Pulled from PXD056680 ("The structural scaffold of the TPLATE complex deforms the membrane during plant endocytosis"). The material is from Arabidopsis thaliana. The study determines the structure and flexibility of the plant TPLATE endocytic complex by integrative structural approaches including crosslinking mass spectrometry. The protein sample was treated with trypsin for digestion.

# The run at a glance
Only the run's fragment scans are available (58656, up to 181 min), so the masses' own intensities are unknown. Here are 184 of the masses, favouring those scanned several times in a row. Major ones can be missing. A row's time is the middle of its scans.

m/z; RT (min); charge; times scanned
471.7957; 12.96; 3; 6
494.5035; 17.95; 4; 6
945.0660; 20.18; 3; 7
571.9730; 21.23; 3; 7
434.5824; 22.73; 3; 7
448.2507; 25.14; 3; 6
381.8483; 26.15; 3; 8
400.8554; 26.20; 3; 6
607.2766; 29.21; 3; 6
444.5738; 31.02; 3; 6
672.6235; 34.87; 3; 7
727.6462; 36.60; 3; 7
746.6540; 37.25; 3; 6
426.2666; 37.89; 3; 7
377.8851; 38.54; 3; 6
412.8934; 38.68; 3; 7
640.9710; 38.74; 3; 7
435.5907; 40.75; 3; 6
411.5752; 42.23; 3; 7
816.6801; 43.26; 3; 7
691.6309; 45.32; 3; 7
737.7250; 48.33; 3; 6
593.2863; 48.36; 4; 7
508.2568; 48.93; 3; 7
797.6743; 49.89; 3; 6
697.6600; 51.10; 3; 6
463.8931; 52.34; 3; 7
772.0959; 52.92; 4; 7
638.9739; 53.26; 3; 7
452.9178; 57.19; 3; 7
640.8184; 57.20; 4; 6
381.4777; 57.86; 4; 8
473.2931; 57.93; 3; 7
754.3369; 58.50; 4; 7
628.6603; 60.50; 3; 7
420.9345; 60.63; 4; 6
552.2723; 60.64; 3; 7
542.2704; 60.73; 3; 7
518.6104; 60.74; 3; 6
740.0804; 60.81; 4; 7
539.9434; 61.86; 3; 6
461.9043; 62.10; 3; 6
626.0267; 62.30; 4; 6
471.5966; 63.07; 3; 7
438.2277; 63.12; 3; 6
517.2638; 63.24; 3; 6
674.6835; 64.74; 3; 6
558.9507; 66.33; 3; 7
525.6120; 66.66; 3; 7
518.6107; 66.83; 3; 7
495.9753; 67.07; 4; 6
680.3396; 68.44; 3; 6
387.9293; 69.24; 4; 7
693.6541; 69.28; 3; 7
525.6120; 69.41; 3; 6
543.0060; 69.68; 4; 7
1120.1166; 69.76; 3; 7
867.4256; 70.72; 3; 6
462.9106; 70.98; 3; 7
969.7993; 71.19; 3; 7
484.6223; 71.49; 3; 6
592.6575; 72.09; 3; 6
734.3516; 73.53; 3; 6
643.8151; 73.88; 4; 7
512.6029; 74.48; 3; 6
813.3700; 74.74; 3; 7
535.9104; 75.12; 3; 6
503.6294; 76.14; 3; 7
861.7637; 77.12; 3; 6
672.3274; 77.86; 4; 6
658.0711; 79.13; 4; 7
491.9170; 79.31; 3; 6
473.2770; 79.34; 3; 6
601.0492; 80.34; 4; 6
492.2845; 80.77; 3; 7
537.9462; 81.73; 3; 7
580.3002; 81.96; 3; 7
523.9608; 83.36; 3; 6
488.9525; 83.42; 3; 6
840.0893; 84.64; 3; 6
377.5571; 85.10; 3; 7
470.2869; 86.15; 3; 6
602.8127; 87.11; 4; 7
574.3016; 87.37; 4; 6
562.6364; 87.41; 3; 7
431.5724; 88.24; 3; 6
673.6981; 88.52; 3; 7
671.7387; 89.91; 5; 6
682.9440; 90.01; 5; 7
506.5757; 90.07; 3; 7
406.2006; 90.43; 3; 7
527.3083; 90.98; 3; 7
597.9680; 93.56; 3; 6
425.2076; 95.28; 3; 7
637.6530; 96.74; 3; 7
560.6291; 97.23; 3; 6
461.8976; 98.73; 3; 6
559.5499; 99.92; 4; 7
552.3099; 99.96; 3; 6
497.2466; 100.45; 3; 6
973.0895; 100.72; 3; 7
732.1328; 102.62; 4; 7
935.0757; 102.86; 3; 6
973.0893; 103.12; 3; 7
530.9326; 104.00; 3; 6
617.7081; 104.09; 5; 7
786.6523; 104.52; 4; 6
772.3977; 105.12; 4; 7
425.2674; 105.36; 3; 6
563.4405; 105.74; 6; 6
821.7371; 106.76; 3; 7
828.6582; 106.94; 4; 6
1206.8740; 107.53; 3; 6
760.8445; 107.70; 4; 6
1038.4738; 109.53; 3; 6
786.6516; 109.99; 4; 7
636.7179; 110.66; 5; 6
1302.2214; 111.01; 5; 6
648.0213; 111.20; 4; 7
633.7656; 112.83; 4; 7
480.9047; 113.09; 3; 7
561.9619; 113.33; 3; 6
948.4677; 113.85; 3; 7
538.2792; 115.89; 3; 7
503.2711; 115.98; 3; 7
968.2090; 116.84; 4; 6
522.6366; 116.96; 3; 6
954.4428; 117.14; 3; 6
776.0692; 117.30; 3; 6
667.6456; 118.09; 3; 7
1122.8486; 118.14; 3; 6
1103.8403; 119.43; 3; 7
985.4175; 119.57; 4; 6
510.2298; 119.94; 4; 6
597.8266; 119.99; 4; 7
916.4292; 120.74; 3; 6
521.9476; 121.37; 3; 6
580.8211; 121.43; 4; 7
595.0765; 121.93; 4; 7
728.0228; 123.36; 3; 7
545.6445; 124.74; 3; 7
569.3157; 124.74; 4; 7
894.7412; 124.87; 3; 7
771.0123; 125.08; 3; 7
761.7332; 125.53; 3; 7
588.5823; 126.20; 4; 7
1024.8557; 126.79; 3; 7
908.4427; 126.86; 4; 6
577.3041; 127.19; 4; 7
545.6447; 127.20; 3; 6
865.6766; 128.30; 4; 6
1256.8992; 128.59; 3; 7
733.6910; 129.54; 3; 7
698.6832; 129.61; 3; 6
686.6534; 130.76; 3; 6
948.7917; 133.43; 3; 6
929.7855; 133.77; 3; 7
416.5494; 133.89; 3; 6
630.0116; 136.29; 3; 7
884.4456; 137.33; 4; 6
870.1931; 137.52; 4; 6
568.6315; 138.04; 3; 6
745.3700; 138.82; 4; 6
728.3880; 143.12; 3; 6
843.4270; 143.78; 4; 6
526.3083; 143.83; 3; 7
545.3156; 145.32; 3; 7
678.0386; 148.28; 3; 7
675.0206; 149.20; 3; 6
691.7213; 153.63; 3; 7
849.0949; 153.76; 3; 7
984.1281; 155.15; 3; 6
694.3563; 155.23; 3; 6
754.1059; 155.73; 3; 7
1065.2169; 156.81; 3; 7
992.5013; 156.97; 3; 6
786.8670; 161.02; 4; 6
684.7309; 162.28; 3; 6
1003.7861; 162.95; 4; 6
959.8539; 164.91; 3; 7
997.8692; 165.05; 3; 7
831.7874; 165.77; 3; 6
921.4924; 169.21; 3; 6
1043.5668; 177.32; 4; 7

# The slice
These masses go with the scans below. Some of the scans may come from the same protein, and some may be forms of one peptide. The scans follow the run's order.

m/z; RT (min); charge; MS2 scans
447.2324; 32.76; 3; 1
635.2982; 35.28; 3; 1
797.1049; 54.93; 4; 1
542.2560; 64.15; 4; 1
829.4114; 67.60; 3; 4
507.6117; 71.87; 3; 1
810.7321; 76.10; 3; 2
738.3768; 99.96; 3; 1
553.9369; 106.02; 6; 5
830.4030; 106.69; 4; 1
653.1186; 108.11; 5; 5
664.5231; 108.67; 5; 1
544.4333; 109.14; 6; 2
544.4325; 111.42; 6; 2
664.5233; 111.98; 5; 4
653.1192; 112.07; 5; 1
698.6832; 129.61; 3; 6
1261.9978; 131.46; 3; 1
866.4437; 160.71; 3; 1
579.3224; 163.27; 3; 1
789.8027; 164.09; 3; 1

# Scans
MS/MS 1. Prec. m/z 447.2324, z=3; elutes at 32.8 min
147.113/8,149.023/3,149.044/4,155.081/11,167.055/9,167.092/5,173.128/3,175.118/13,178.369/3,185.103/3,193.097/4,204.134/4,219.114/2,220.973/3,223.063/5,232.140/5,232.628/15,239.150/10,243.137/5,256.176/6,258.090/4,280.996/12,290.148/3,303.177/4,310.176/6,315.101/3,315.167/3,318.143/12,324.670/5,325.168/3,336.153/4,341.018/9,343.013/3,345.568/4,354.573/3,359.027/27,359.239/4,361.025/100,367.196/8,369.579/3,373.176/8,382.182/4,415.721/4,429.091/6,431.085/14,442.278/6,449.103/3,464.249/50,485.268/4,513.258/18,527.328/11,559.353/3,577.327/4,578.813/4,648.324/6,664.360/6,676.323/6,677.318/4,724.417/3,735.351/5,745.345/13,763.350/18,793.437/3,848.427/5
Interpretation: VRPC(+57.02)YSLPGYK
Confidence: 99%
Identified fragments: 464.25 y(4); 513.26 b(4); 763.35 b(6); 232.63 y(4)²⁺; 745.35 b(6)-H2O; 318.14 int. PGY; 239.15 b(2)-NH3; 373.18 b(6)-H2O²⁺; 367.20 y(3); 147.11 y(1); 310.18 y(2); 256.18 b(2); 664.36 y(6); 648.32 a(5); 676.32 b(5); 382.18 b(6)²⁺; 577.33 y(5)

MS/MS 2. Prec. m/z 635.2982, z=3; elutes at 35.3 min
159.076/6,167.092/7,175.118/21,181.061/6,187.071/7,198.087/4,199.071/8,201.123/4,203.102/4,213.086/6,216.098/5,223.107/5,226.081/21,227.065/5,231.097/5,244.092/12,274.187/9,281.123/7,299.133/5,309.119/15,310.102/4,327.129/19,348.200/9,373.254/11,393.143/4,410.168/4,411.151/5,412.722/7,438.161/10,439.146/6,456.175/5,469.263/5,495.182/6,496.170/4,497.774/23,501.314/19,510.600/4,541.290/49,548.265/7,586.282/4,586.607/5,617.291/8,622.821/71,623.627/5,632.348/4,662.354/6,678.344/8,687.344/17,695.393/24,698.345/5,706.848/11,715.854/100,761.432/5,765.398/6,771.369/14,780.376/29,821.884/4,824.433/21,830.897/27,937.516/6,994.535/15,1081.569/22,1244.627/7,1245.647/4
Interpretation: ENTEGEYSGLEH(+57.02)QVVR
Confidence: 90%
Identified fragments: 715.85 y(12)²⁺; 622.82 y(10)²⁺; 541.29 y(9)²⁺; 780.38 y(13)²⁺; 830.90 y(14)²⁺; 695.39 y(5); 497.77 y(8)²⁺; 1081.57 y(9); 226.08 b(2)-H2O; 175.12 y(1); 824.43 y(6); 327.13 b(3)-H2O; 501.31 y(4); 687.34 y(11)²⁺; 994.54 y(8); 771.37 y(13)-H2O²⁺; 244.09 b(2); 706.85 y(12)-H2O²⁺; 373.25 y(3); 274.19 y(2); 348.20 y(5)²⁺; 1244.63 y(10); 187.07 int. EG; 412.72 y(6)²⁺; 213.09 int. TE-H2O; 159.08 int. EG-CO; 937.52 y(7); 231.10 int. TE; 216.10 a(2); 469.26 y(7)²⁺; 456.18 b(4)-H2O; 227.07 b(2)-NH3; 203.10 int. TE-CO

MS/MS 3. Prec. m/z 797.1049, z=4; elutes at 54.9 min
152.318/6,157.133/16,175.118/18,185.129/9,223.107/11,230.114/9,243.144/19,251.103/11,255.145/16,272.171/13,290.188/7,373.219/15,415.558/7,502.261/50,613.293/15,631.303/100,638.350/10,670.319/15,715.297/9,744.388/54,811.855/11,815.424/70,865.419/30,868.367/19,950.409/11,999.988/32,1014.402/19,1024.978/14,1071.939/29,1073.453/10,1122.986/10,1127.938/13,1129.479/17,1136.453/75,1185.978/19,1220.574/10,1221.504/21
Interpretation: YSLQEDQHQPQHEDYEDEVAIEETPR
Confidence: 99%
Identified fragments: 631.30 y(5); 1136.45 b(18)²⁺; 815.42 y(7); 744.39 y(6); 502.26 y(4); 1071.94 b(17)²⁺; 1221.50 b(20)²⁺; 1185.98 b(19)²⁺; 868.37 b(14)²⁺; 175.12 y(1); 1129.48 b(9); 255.15 y(2)-NH3; 157.13 int. AI-CO; 373.22 y(3); 613.29 y(5)-H2O; 272.17 y(2); 1127.94 b(18)-NH3²⁺; 251.10 b(2); 223.11 a(2); 185.13 int. AI

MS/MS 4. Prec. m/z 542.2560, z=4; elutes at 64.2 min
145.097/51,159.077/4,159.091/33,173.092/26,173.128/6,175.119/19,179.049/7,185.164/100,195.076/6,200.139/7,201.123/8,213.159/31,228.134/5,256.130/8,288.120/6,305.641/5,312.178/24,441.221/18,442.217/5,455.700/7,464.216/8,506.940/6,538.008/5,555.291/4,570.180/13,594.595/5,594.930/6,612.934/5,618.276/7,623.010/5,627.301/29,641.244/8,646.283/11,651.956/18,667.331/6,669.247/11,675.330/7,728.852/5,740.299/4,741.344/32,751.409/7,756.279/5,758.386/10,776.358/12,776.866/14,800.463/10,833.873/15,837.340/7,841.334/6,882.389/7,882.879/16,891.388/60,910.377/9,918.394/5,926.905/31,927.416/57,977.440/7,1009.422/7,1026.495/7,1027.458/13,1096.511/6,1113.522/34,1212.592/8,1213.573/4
Interpretation: LVTADDSDHVSVWNWEHR
Confidence: 99%
Identified fragments: 185.16 a(2); 891.39 y(14)²⁺; 927.42 y(6); 145.10 int. TA-CO; 1113.52 y(8); 159.09 W immonium; 741.34 y(5); 213.16 b(2); 926.91 y(15)²⁺; 627.30 y(4); 173.09 int. TA; 312.18 y(2); 175.12 y(1); 651.96 y(16)³⁺; 441.22 y(3); 882.88 y(14)-NH3²⁺; 833.87 y(13)²⁺; 776.87 y(12)²⁺+i; 776.36 y(12)²⁺; 1212.59 y(9); 201.12 int. VT; 464.22 y(6)²⁺; 618.28 y(15)³⁺; 675.33 y(10)²⁺; 1026.50 y(7); 455.70 y(6)-NH3²⁺; 977.44 y(16)²⁺; 882.39 y(14)-H2O²⁺; 288.12 int. TAD; 173.13 int. VT-CO; 1096.51 y(8)-NH3; 594.93 y(14)³⁺+i; 918.39 y(15)-NH3²⁺; 305.64 y(4)-NH3²⁺; 594.60 y(14)³⁺

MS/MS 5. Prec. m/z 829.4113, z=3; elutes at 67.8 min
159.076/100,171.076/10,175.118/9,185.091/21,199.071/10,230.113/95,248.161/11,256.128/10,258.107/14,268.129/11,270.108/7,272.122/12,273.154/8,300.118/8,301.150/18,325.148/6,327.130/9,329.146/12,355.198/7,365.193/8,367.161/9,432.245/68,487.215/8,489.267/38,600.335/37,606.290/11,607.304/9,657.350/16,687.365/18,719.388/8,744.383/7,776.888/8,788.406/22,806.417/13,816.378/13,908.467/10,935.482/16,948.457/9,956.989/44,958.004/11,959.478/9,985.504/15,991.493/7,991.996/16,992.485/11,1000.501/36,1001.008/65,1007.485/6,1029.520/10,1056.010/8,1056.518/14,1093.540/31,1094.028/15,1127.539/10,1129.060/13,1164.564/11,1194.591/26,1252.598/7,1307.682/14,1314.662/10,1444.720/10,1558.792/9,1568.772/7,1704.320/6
Interpretation: SAAAE(+57.02)SPSAVNHLTSAFTSPAPSTK
Confidence: 90%
Identified fragments: 159.08 b(2); 230.11 b(3); 432.25 y(4); 1001.01 y(20)²⁺+i; 956.99 y(19)²⁺; 600.34 y(6); 1000.50 y(20)²⁺; 1093.54 y(11); 1194.59 y(12); 788.41 y(8); 185.09 int. SP; 687.37 y(7); 301.15 b(4); 992.00 y(20)-NH3²⁺; 935.48 y(9); 1307.68 y(13); 258.11 int. AE(+57.02); 1129.06 y(22)²⁺; 329.15 int. AAE(+57.02); 272.12 int. SPS; 1164.56 y(23)²⁺; 992.49 b(20)²⁺; 248.16 y(2); 1444.72 y(14); 908.47 y(18)²⁺; 256.13 int. PSA; 1558.79 y(15); 273.15 a(4); 365.19 int. NHL; 487.22 b(5); 991.49 y(20)-H2O²⁺; 355.20 int. PSAV

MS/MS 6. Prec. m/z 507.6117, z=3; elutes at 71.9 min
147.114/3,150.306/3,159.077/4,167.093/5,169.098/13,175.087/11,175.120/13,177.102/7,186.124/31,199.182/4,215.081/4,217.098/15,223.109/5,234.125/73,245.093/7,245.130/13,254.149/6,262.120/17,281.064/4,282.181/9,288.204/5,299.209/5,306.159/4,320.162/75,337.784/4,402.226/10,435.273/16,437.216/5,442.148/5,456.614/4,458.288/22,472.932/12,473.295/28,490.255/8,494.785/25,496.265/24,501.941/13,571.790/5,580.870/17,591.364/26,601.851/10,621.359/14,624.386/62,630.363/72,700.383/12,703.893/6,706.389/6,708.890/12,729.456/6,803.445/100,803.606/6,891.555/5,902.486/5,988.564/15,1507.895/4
Interpretation: NFGTIK(+57.02)PDGVFLR
Confidence: 90%
Identified fragments: 803.45 y(7); 234.13 a(2); 630.36 y(11)²⁺; 591.36 y(5); 494.79 y(8)²⁺; 262.12 b(2); 435.27 y(3); 988.56 y(8); 621.36 y(11)-H2O²⁺; 501.94 p-NH3³⁺; 175.12 y(1); 700.38 b(6)-H2O; 601.85 y(10)²⁺; 402.23 y(7)²⁺; 245.09 b(2)-NH3; 706.39 y(6); 703.89 y(12)²⁺; 288.20 y(2); 299.21 int. IK(+57.02); 159.08 int. GT

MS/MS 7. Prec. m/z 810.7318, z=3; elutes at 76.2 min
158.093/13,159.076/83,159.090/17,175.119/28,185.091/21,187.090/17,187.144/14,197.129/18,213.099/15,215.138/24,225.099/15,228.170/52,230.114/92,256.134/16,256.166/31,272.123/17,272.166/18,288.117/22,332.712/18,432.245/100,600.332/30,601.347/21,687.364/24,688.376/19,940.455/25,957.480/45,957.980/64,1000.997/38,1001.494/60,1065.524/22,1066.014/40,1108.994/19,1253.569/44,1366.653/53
Against scan 5, the neutral mass is about 56.04 Da lighter. Shared peaks include that scan's b(2), b(3), y(4), y(6) and y(7).
Interpretation: SAAAESPSAVN(+0.98)HLTSAFTSPAPSTK
Confidence: 75%
Identified fragments: 432.25 y(4); 230.11 b(3); 159.08 b(2); 957.98 y(19)²⁺+i; 1001.49 y(20)²⁺+i; 957.48 y(19)²⁺; 1001.00 y(20)²⁺; 600.33 y(6); 687.36 y(7); 1065.52 y(21)²⁺; 288.12 int. AES; 272.12 int. AAE

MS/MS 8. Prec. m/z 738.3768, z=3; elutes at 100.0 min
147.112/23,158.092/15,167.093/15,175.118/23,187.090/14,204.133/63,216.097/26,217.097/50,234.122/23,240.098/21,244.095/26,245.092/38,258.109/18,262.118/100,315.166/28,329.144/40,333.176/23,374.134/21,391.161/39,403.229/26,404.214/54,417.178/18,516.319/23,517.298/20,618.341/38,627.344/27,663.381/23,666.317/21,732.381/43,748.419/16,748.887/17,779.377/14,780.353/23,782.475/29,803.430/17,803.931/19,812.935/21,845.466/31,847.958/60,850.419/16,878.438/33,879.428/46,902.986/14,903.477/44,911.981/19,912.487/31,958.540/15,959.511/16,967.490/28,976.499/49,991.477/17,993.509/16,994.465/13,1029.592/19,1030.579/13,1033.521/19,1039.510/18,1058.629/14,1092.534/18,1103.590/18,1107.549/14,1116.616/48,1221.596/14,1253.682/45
Interpretation: FNEQAEQIHSAIINTIAEGK
Confidence: 99%
Identified fragments: 262.12 b(2); 204.13 y(2); 847.96 y(16)²⁺; 404.21 y(4); 976.50 y(18)²⁺; 1116.62 y(11); 1253.68 y(12); 903.48 y(17)-NH3²⁺; 732.38 y(7); 329.14 int. EQA; 391.16 b(3); 245.09 b(2)-NH3; 618.34 y(6); 845.47 y(8); 912.49 y(17)²⁺+i; 967.49 y(18)-H2O²⁺; 315.17 y(3)-H2O; 627.34 y(12)²⁺; 216.10 int. NT; 333.18 y(3); 234.12 a(2); 147.11 y(1); 374.13 b(3)-NH3; 240.10 int. EQ-H2O; 517.30 y(5); 803.93 y(15)-NH3²⁺; 911.98 y(17)²⁺; 1029.59 y(10); 1033.52 y(19)²⁺; 258.11 int. EQ; 803.43 y(15)-H2O²⁺; 958.54 y(9); 167.09 y(3)²⁺; 902.99 y(17)-H2O²⁺

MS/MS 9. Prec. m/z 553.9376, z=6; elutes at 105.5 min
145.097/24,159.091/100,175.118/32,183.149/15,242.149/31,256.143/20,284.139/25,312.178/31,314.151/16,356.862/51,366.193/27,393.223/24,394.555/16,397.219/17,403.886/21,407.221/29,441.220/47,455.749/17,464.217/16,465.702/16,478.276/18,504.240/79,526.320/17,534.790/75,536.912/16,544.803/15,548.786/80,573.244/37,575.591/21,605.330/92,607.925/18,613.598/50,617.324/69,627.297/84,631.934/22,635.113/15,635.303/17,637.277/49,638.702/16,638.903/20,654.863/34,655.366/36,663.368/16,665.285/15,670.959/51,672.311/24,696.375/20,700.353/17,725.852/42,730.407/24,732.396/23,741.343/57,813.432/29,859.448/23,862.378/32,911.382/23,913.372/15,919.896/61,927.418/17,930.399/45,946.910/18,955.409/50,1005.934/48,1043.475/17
Interpretation: unknown

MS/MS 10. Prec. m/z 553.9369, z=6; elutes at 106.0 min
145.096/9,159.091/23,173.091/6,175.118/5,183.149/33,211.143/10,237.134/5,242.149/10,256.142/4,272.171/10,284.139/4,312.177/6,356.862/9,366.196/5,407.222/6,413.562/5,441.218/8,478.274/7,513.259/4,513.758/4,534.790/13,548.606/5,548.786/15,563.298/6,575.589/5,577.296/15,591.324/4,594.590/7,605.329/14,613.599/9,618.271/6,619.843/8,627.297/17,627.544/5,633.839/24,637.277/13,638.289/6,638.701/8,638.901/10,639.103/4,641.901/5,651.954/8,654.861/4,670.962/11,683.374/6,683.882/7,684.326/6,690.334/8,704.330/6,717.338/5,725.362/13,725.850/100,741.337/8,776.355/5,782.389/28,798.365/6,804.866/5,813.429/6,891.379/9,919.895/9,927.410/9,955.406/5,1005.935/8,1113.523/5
Compared with scan 4, the neutral mass is about 1152.58 Da heavier. The peaks in common include that scan's y(1), y(2), y(3), y(4), y(5), y(6) and y(8).
Interpretation: IQVHPTHPWLVTADDSDH(+57.02)VSVWNWEHR
Confidence: 55%
Other possibilities: IQVHPTHPWLVTAD(+57.02)DSDHVSVWNWEHR (5%); IQVHPTHPWLVTADDSD(+57.02)HVSVWNWEHR (5%); IQVHPTHPWLVTADD(+57.02)SDHVSVWNWEHR (5%)
The peaks do not settle the modification site.
Identified fragments under the best match: 159.09 W immonium; 627.30 y(4); 548.79 b(9)²⁺; 605.33 b(10)²⁺; 637.28 y(15)³⁺; 670.96 y(16)³⁺; 242.15 b(2); 919.90 y(14)²⁺; 613.60 y(14)³⁺; 927.41 y(6); 1005.94 y(16)²⁺; 741.34 y(5); 441.22 y(3); 478.27 b(4); 312.18 y(2); 813.43 b(7); 407.22 b(7)²⁺; 175.12 y(1); 1113.52 y(8); 804.87 y(12)²⁺; 366.20 b(9)³⁺; 955.41 y(15)²⁺; 654.86 b(11)²⁺

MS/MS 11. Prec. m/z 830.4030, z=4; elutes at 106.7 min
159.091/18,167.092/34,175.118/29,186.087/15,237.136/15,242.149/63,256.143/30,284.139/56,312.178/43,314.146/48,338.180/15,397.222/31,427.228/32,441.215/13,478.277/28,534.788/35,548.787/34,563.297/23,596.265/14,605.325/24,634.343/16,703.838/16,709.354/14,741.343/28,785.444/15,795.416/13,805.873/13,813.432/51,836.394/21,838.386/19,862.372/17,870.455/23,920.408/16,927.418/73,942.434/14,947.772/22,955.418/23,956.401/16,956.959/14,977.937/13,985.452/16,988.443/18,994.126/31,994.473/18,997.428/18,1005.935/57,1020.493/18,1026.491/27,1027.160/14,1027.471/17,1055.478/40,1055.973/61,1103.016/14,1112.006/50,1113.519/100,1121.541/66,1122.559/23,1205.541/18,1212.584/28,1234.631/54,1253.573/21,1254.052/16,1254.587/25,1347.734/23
Relative to scan 4, the neutral mass is about 1152.59 Da heavier. The peaks in common include that scan's y(1), y(2), y(3), y(5), y(6), y(7), y(8) and y(9).
Interpretation: IQVHPTHPWLVTADDSDH(+57.02)VSVWNWEHR
Confidence: 90%
Identified fragments: 1113.52 y(8); 927.42 y(6); 242.15 b(2); 1055.97 y(17)²⁺+i; 1005.94 y(16)²⁺; 284.14 int. PW; 813.43 b(7); 1112.01 y(18)²⁺; 312.18 y(2); 1055.48 y(17)²⁺; 548.79 b(9)²⁺; 397.22 int. PWL; 256.14 int. PW-CO; 175.12 y(1); 741.34 y(5); 478.28 b(4); 1212.58 y(9); 1026.49 y(7); 605.33 b(10)²⁺; 955.42 y(15)²⁺; 947.77 y(23)³⁺; 1253.57 y(20)²⁺; 997.43 y(16)-NH3²⁺; 159.09 W immonium; 862.37 y(13)²⁺; 703.84 y(10)²⁺; 785.44 a(7); 237.14 int. VH; 1103.02 y(18)-H2O²⁺; 956.96 b(17)²⁺; 795.42 b(7)-H2O; 441.22 y(3)

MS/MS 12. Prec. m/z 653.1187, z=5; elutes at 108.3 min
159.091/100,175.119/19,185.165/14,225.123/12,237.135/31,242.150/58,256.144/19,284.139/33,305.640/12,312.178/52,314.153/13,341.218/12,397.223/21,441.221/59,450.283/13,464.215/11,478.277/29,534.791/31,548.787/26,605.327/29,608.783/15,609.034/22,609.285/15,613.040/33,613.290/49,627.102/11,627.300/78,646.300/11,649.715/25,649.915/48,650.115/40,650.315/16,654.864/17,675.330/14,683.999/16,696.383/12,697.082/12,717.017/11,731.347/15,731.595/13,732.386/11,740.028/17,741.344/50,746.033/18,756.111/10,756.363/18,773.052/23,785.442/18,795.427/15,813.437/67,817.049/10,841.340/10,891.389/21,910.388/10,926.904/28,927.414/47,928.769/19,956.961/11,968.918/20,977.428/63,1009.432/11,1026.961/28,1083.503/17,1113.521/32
Against scan 11, this peptide measures about 57.03 Da lighter. The peaks in common include that scan's b(10)²⁺, b(17)²⁺, y(1), y(2), y(3), y(5), y(6) and y(8). Shifted by that mass, divided by the ion's charge: scan 11's y(10)²⁺ to 675.33, y(15)²⁺ to 926.90, y(16)²⁺ to 977.43, y(17)²⁺ to 1026.96, y(18)²⁺ to 1083.50.
Interpretation: IQVHPTHPWLVTADDSDHVSVWNWEHR
Confidence: 99%
Identified fragments: 159.09 W immonium; 627.30 y(4); 813.44 b(7); 977.43 y(16)²⁺; 441.22 y(3); 242.15 b(2); 312.18 y(2); 741.34 y(5); 649.92 p-NH3⁵⁺+i; 927.41 y(6); 650.12 p-NH3⁵⁺+2i; 284.14 int. PW; 1113.52 y(8); 237.14 int. VH; 478.28 b(4); 605.33 b(10)²⁺; 926.90 y(15)²⁺; 1026.96 y(17)²⁺; 548.79 b(9)²⁺; 649.72 p-NH3⁵⁺; 891.39 y(14)²⁺; 397.22 int. PWL; 968.92 y(16)-NH3²⁺; 928.77 y(23)³⁺; 175.12 y(1); 256.14 int. PW-CO; 785.44 a(7); 746.03 b(20)³⁺; 1083.50 y(18)²⁺; 654.86 b(11)²⁺; 650.32 p-NH3⁵⁺+3i; 684.00 b(18)³⁺; 795.43 b(7)-H2O; 609.29 y(4)-H2O; 675.33 y(10)²⁺; 314.15 y(4)²⁺; 450.28 a(4); 341.22 b(3); 696.38 b(12)-H2O²⁺; 305.64 y(4)-NH3²⁺; 225.12 b(2)-NH3; 464.22 y(6)²⁺; 956.96 b(17)²⁺; 732.39 int. PTHPWL; 717.02 b(19)³⁺; 910.39 y(6)-NH3; 817.05 y(20)³⁺

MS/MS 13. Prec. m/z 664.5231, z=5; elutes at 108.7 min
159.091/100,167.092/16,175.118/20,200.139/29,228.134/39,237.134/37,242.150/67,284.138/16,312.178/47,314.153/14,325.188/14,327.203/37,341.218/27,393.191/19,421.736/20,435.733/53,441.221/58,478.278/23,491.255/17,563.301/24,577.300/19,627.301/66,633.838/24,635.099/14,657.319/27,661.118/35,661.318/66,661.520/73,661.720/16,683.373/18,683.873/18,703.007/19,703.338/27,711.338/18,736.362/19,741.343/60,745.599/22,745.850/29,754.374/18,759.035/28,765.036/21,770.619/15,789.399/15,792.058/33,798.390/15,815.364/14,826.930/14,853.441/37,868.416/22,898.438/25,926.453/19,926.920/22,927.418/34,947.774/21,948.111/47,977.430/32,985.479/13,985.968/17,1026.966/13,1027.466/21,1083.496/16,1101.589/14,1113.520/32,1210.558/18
Same neutral mass as scan 11, in a different charge state, but 2 min later. A modification may sit on another residue here, which would move the fragments between the two sites. The peaks in common include that scan's b(4), y(1), y(2), y(3), y(5), y(6), y(8) and y(23)³⁺.
Interpretation: IQVHPTH(+57.02)PWLVTADDSDHVSVWNWEHR
Confidence: 65%
Identified fragments: 159.09 W immonium; 661.52 p-NH3⁵⁺+2i; 242.15 b(2); 661.32 p-NH3⁵⁺+i; 627.30 y(4); 741.34 y(5); 441.22 y(3); 435.73 b(7)²⁺; 312.18 y(2); 948.11 y(23)³⁺+i; 228.13 int. QV; 853.44 b(7)-NH3; 237.13 int. VH; 661.12 p-NH3⁵⁺; 927.42 y(6); 1113.52 y(8); 977.43 y(16)²⁺; 200.14 int. QV-CO; 703.34 b(18)³⁺+i; 341.22 b(3); 657.32 b(17)³⁺; 633.84 b(10)²⁺; 478.28 b(4); 1027.47 y(17)²⁺+i; 765.04 b(20)³⁺; 947.77 y(23)³⁺; 175.12 y(1); 703.01 b(18)³⁺; 393.19 int. PTH(+57.02); 577.30 b(9)²⁺; 683.87 b(11)²⁺+i; 683.37 b(11)²⁺; 1083.50 y(18)²⁺; 661.72 p-NH3⁵⁺+3i; 284.14 int. PW; 789.40 int. PTH(+57.02)PWL; 314.15 y(4)²⁺; 826.93 b(14)²⁺; 985.48 b(17)²⁺; 1026.97 y(17)²⁺

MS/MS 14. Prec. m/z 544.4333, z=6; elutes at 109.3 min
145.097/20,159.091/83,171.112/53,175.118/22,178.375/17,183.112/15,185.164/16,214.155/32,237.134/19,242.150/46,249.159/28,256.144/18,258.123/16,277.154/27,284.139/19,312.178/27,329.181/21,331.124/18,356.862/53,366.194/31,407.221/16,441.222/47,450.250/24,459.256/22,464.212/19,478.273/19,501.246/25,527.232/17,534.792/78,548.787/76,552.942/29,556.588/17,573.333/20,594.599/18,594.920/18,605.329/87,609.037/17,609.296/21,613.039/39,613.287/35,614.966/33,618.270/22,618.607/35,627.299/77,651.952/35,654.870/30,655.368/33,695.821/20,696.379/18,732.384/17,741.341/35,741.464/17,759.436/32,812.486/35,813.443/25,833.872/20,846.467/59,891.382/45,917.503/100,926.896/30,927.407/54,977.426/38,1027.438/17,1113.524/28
Same neutral mass as scan 12, at another charge. Shared peaks include that scan's y(4), y(5), y(6), y(6)²⁺, y(8), y(14)²⁺, y(15)²⁺ and y(16)²⁺.
Interpretation: IQVHPTHPWLVTADDSDHVSVWNWEHR
Confidence: 99%
Identified fragments: 605.33 b(10)²⁺; 159.09 W immonium; 627.30 y(4); 548.79 b(9)²⁺; 927.41 y(6); 441.22 y(3); 242.15 b(2); 891.38 y(14)²⁺; 977.43 y(16)²⁺; 651.95 y(16)³⁺; 618.61 y(15)³⁺+i; 741.34 y(5); 655.37 b(11)²⁺+i; 214.16 a(2); 366.19 b(9)³⁺; 654.87 b(11)²⁺; 926.90 y(15)²⁺; 1113.52 y(8); 312.18 y(2); 813.44 b(7); 175.12 y(1); 618.27 y(15)³⁺; 609.30 y(4)-H2O; 833.87 y(13)²⁺; 237.13 int. VH; 464.21 y(6)²⁺; 478.27 b(4); 284.14 int. PW; 696.38 b(12)-H2O²⁺; 594.60 y(14)³⁺; 256.14 int. PW-CO; 732.38 b(13)-NH3²⁺; 407.22 b(7)²⁺

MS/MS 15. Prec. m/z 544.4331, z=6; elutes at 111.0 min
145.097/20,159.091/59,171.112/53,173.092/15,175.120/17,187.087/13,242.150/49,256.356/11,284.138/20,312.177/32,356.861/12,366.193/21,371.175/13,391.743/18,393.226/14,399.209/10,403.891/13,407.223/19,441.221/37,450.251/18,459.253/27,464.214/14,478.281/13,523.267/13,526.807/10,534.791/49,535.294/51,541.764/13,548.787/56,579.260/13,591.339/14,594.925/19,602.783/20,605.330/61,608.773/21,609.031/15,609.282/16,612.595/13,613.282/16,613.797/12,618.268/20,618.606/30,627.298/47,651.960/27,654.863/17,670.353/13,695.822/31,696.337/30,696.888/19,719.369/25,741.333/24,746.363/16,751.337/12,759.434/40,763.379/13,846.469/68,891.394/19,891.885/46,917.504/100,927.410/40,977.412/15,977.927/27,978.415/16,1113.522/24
The same precursor as scan 14, but 2 min later. The peaks in common include scan 14's y(5), y(6), y(6)²⁺, y(8), y(14)²⁺, y(15)³⁺, y(16)²⁺ and y(16)³⁺.
Interpretation: IQVHPTHPWLVTADDSDHVSVWNWEHR
Confidence: 99%
Identified fragments: 605.33 b(10)²⁺; 159.09 W immonium; 548.79 b(9)²⁺; 242.15 b(2); 627.30 y(4); 927.41 y(6); 441.22 y(3); 312.18 y(2); 618.61 y(15)³⁺+i; 651.96 y(16)³⁺; 741.33 y(5); 1113.52 y(8); 366.19 b(9)³⁺; 618.27 y(15)³⁺; 284.14 int. PW; 145.10 int. TA-CO; 696.89 b(12)-NH3²⁺; 407.22 b(7)²⁺; 891.39 y(14)²⁺; 654.86 b(11)²⁺; 175.12 y(1); 609.28 y(4)-H2O; 977.41 y(16)²⁺; 173.09 int. TA; 464.21 y(6)²⁺; 403.89 b(10)³⁺; 478.28 b(4); 371.18 y(5)²⁺

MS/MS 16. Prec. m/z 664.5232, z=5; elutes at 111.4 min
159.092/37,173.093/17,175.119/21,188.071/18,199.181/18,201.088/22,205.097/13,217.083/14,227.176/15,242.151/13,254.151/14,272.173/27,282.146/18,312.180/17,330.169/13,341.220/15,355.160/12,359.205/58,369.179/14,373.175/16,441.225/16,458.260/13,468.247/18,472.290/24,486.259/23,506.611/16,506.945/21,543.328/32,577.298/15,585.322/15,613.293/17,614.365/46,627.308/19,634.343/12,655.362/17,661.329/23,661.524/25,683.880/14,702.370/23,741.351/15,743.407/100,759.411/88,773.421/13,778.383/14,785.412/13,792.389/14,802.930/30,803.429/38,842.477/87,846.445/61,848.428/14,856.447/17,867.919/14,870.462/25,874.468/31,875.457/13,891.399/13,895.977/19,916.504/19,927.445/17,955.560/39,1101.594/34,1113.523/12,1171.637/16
Interpretation: IQVH(+57.02)PTHPWLVTADDSDHVSVWNWEHR
Confidence: 20%
Other possibilities: IQVHPTH(+57.02)PWLVTADDSDHVSVWNWEHR (20%)
The peaks do not settle the modification site.
Identified fragments under the best match: 159.09 W immonium; 870.46 b(7); 175.12 y(1); 627.31 y(4); 312.18 y(2); 441.23 y(3); 341.22 b(3); 577.30 b(9)²⁺; 741.35 y(5); 891.40 y(14)²⁺; 242.15 b(2); 1113.52 y(8)

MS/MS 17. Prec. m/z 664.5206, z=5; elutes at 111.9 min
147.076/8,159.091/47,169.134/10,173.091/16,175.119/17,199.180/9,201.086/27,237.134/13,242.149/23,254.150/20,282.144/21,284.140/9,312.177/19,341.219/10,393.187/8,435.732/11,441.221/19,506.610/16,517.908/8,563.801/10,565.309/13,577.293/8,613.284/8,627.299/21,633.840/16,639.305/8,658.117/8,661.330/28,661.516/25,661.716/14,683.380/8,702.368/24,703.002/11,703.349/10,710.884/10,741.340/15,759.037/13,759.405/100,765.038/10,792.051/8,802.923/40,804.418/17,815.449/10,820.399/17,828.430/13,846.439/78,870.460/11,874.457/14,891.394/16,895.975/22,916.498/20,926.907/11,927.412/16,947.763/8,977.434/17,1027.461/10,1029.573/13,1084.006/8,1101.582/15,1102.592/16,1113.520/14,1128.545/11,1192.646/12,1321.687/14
Interpretation: IQVHPTH(+57.02)PWLVTADDSDHVSVWNWEHR
Confidence: 35%
Other possibilities: IQVH(+57.02)PTHPWLVTADDSDHVSVWNWEHR (35%)
The peaks do not settle the modification site.
Identified fragments under the best match: 159.09 W immonium; 242.15 b(2); 627.30 y(4); 312.18 y(2); 441.22 y(3); 977.43 y(16)²⁺; 175.12 y(1); 927.41 y(6); 633.84 b(10)²⁺; 891.39 y(14)²⁺; 741.34 y(5); 1113.52 y(8); 435.73 b(7)²⁺; 926.91 y(15)²⁺; 870.46 b(7); 703.00 b(18)³⁺; 765.04 b(20)³⁺; 341.22 b(3); 577.29 b(9)²⁺; 683.38 b(11)²⁺; 947.76 y(23)³⁺; 393.19 int. PTH(+57.02); 517.91 y(12)³⁺

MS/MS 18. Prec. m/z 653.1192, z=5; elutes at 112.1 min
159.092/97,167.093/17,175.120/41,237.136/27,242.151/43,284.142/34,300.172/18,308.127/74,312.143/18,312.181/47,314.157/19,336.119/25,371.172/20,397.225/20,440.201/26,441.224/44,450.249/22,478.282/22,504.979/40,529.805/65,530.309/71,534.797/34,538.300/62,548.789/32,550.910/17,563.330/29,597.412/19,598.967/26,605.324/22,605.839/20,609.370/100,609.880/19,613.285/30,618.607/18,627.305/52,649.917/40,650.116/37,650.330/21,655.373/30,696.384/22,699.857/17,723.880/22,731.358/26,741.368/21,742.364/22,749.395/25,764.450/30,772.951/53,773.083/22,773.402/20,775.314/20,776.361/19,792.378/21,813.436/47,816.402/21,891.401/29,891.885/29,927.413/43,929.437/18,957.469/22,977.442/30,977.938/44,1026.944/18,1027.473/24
Same precursor as scan 12, but 4 min later. The peaks in common include that scan's y(2), y(3), y(4), y(4)²⁺, y(6), y(14)²⁺, y(16)²⁺ and y(17)²⁺.
Interpretation: IQVHPTHPWLVTADDSDHVSVWNWEHR
Confidence: 99%
Identified fragments: 159.09 W immonium; 627.31 y(4); 312.18 y(2); 813.44 b(7); 441.22 y(3); 977.94 y(16)²⁺+i; 927.41 y(6); 242.15 b(2); 175.12 y(1); 548.79 b(9)²⁺; 977.44 y(16)²⁺; 891.40 y(14)²⁺; 605.32 b(10)²⁺; 478.28 b(4); 696.38 b(12)-H2O²⁺; 371.17 y(5)²⁺; 397.23 int. PWL; 314.16 y(4)²⁺; 776.36 y(12)²⁺; 1026.94 y(17)²⁺

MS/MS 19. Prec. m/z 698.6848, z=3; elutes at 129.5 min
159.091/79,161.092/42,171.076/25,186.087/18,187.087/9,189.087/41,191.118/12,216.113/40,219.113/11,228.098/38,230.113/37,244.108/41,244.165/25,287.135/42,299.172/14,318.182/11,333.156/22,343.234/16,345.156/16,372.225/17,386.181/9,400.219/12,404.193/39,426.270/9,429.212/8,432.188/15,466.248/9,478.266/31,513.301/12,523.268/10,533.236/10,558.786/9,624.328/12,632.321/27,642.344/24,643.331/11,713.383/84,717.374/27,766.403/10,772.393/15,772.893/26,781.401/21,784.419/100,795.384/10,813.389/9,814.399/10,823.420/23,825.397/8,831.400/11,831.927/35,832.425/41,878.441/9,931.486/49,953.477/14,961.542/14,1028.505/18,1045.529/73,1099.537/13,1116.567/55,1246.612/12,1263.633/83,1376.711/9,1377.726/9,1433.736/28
Interpretation: STGWTQGIFANVAAESMVPK
Confidence: 75%
Identified fragments: 1263.63 y(12); 159.09 W immonium; 1045.53 y(10); 1116.57 y(11); 931.49 y(9); 287.14 int. TQG; 161.09 a(2); 832.43 y(8); 244.11 int. GW; 189.09 b(2); 216.11 int. GW-CO; 404.19 a(4); 228.10 b(3)-H2O; 230.11 int. TQ; 831.93 y(16)²⁺; 1433.74 y(14); 717.37 y(14)²⁺; 632.32 y(12)²⁺; 772.89 y(15)-NH3²⁺; 244.17 y(2); 171.08 b(2)-H2O; 823.42 y(16)-NH3²⁺; 333.16 int. FAN; 781.40 y(15)²⁺; 1028.51 y(10)-NH3; 186.09 int. QG; 343.23 y(3); 345.16 int. TGW; 772.39 y(15)-H2O²⁺; 432.19 b(4); 953.48 y(18)²⁺; 299.17 int. QGI; 1099.54 y(11)-NH3; 191.12 int. FA-CO; 1246.61 y(12)-NH3; 400.22 int. TQGI; 219.11 int. FA; 318.18 int. GIF; 831.40 b(8); 523.27 y(10)²⁺; 814.40 y(8)-H2O; 533.24 b(5); 558.79 y(11)²⁺; 813.39 b(8)-H2O; 466.25 y(9)²⁺; 1376.71 y(13)

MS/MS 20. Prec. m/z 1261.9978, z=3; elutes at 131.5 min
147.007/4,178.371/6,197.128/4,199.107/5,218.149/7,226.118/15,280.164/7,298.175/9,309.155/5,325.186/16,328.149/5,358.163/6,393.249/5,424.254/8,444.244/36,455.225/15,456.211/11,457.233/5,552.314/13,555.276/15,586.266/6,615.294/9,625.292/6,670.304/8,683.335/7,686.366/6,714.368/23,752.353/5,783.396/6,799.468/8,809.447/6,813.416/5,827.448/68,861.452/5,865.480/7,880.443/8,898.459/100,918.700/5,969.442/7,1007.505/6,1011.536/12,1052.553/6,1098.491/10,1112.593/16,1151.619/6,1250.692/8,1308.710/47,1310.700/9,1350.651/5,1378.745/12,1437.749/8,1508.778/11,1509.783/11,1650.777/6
Interpretation: KEVEEVIPQVVQPTEQVDEVAEPVTIPTQQPEAK
Confidence: 90%
Identified fragments: 898.46 y(8); 827.45 b(7); 1308.71 y(12); 444.24 y(4); 714.37 b(6); 1112.59 y(10); 325.19 int. PQV; 455.23 int. PTQQ; 555.28 y(5)-NH3; 226.12 int. PQ; 552.31 int. PQVVQ; 1011.54 y(9); 1378.75 b(12); 1509.78 y(14)+i; 1508.78 y(14); 298.18 int. PVT; 615.29 b(5); 670.30 int. PTEQVD; 1437.75 y(13); 880.44 y(8)-H2O; 424.25 int. PQVV; 1250.69 b(11); 280.16 int. PVT-H2O; 683.34 y(6)-NH3; 218.15 y(2); 1151.62 b(10); 783.40 y(7)-H2O; 1052.55 b(9); 809.45 b(7)-H2O; 686.37 a(6); 328.15 int. PTE; 199.11 int. PT; 197.13 int. PV

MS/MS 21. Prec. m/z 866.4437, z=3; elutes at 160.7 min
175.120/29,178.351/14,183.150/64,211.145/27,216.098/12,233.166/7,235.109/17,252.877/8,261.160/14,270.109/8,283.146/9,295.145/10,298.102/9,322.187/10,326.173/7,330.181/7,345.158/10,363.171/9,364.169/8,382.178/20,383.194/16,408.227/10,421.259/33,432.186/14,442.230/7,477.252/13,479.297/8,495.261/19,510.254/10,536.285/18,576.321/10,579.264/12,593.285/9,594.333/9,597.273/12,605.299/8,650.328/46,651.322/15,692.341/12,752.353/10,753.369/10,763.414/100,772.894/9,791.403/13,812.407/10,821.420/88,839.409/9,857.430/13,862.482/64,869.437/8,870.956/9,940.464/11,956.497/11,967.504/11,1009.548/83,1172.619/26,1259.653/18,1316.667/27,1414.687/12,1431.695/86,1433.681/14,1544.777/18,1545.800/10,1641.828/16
Interpretation: FSQSFFLVPLN(+0.98)GSYFVLNDVFR
Confidence: 99%
Identified fragments: 763.41 y(6); 821.42 y(14)²⁺; 1431.70 y(12); 1009.55 y(8); 183.15 int. PL-CO; 862.48 y(7); 650.33 y(5); 421.26 y(3); 175.12 y(1); 211.15 int. PL; 1316.67 y(11); 1172.62 y(9); 382.18 int. SFF; 495.26 int. SFFL; 1259.65 y(10); 1544.78 y(13); 536.29 y(4); 235.11 b(2); 1641.83 y(14); 383.19 int. PLN(+0.98)G; 261.16 int. FL; 432.19 b(4)-H2O; 857.43 b(7); 216.10 int. SQ; 1414.69 y(12)-NH3; 579.26 b(5)-H2O; 597.27 b(5); 956.50 b(8); 295.15 int. FF; 345.16 b(3)-H2O; 812.41 y(14)-H2O²⁺; 322.19 y(2); 408.23 int. FFL; 772.89 y(13)²⁺; 870.96 y(15)²⁺; 839.41 b(7)-H2O; 363.17 b(3); 364.17 int. SFF-H2O; 326.17 int. PLN(+0.98); 442.23 int. VLND; 233.17 int. FL-CO

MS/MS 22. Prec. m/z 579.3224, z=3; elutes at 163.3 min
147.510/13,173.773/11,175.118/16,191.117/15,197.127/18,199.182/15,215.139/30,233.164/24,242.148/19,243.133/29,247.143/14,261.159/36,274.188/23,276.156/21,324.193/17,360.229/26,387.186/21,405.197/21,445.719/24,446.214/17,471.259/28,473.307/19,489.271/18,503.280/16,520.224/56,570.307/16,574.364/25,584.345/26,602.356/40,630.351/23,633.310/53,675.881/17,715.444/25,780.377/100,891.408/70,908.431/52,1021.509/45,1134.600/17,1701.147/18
Interpretation: ELVFLILQFLDEEK
Confidence: 99%
Identified fragments: 780.38 y(6); 891.41 y(7)-NH3; 520.22 y(4); 633.31 y(5); 908.43 y(7); 1021.51 y(8); 602.36 b(5); 261.16 int. FL; 215.14 a(2); 243.13 b(2); 471.26 b(4)-H2O; 360.23 int. LVF; 584.35 b(5)-H2O; 715.44 b(6); 233.16 int. FL-CO; 445.72 y(7)-H2O²⁺; 276.16 y(2); 387.19 y(3)-H2O; 405.20 y(3); 242.15 int. LQ; 489.27 b(4); 324.19 b(3)-H2O; 1134.60 y(9); 446.21 y(7)-NH3²⁺; 247.14 int. VF

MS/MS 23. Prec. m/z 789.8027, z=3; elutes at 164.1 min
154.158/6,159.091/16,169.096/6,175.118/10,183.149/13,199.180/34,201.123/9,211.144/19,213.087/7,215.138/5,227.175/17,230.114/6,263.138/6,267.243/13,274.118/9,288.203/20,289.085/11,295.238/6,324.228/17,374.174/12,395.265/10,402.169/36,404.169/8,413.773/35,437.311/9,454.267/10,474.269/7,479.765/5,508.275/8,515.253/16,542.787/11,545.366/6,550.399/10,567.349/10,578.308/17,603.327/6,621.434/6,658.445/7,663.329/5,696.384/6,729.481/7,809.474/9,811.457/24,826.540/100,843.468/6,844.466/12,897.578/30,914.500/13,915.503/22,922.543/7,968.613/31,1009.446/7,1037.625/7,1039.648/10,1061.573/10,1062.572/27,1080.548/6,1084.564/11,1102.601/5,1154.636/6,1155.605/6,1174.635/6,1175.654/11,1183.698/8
Interpretation: LLPLLASSLEFGSAAAPALTALLK
Confidence: 99%
Identified fragments: 826.54 y(8); 413.77 y(8)²⁺; 199.18 a(2); 968.61 y(10); 897.58 y(9); 324.23 b(3); 227.18 b(2); 1039.65 y(11); 567.35 int. PALTAL; 454.27 int. PALTA; 395.27 int. PLLA; 550.40 b(5); 437.31 b(4); 1183.70 y(13); 658.45 y(6); 1037.63 b(10); 729.48 y(7); 621.43 b(6); 545.37 y(5); 230.11 int. SAA

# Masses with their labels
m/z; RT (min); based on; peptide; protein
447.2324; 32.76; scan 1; VRPC(+57.02)YSLPGYK; IDH5 (or a close relative)
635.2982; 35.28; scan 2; ENTEGEYSGLEH(+57.02)QVVR; IDH5
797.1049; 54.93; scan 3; YSLQEDQHQPQHEDYEDEVAIEETPR; Nuclear transport factor 2 (NTF2) family protein with RNA binding (RRM-RBD-RNP motifs) domain-containing protein (A0A178UEZ1)
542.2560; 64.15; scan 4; LVTADDSDHVSVWNWEHR; TWD40-2
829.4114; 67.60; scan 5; SAAAE(+57.02)SPSAVNHLTSAFTSPAPSTK; TWD40-2
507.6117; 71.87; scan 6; NFGTIK(+57.02)PDGVFLR; Nuclear transport factor 2 (NTF2) family protein with RNA binding (RRM-RBD-RNP motifs) domain-containing protein (A0A178UEZ1)
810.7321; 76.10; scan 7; SAAAESPSAVN(+0.98)HLTSAFTSPAPSTK (uncertain); TWD40-2, if the peptide is right
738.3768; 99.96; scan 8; FNEQAEQIHSAIINTIAEGK; IDH5
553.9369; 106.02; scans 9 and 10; IQVHPTHPWLVTADDSDH(+57.02)VSVWNWEHR (uncertain); TWD40-2, if the peptide is right
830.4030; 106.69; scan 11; IQVHPTHPWLVTADDSDH(+57.02)VSVWNWEHR; TWD40-2
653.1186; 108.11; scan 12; IQVHPTHPWLVTADDSDHVSVWNWEHR; TWD40-2
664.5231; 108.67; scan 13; IQVHPTH(+57.02)PWLVTADDSDHVSVWNWEHR (uncertain); TWD40-2, if the peptide is right
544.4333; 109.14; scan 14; IQVHPTHPWLVTADDSDHVSVWNWEHR; TWD40-2
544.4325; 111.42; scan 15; IQVHPTHPWLVTADDSDHVSVWNWEHR; TWD40-2
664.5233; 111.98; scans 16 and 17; IQVHPTH(+57.02)PWLVTADDSDHVSVWNWEHR (only a guess); TWD40-2, if the peptide is right
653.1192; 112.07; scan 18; IQVHPTHPWLVTADDSDHVSVWNWEHR; TWD40-2
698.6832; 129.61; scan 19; STGWTQGIFANVAAESMVPK (uncertain); -
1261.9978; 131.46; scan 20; KEVEEVIPQVVQPTEQVDEVAEPVTIPTQQPEAK; At1g13730 (Q9LMX6)
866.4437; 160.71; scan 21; FSQSFFLVPLN(+0.98)GSYFVLNDVFR; At1g13730 (Q9LMX6)
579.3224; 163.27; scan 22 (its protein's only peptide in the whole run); ELVFLILQFLDEEK; TPL (or a close relative) (rests on one peptide)
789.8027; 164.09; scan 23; LLPLLASSLEFGSAAAPALTALLK; CTEXP

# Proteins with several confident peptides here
- Scans 1, 2 and 8: 3 peptides of Isocitrate dehydrogenase [NAD] catalytic subunit 5, mitochondrial (IDH5, Q945K7). These scans cover residues 136-146, 159-174 and 332-351 of its 374 residues. 1 of the peptides could also come from a close relative.
- Scans 3 and 6: 2 peptides of Nuclear transport factor 2 (NTF2) family protein with RNA binding (RRM-RBD-RNP motifs) domain-containing protein (AXX17_At5g42060, A0A178UEZ1). These scans cover residues 185-210 and 338-350 of its 450 residues.
- Scans 4, 5, 11, 12, 14, 15 and 18: 3 peptides of Transducin/WD40 repeat-like superfamily protein (TWD40-2, F4KIH8). These scans cover residues 17-43 and 107-131 of its 1377 residues. Scans 7, 10, 13, 16 and 17 may belong here too.
- Scans 20 and 21: 2 peptides of At1g13730 (At1g13730, Q9LMX6). These scans cover residues 109-130 and 144-177 of its 428 residues.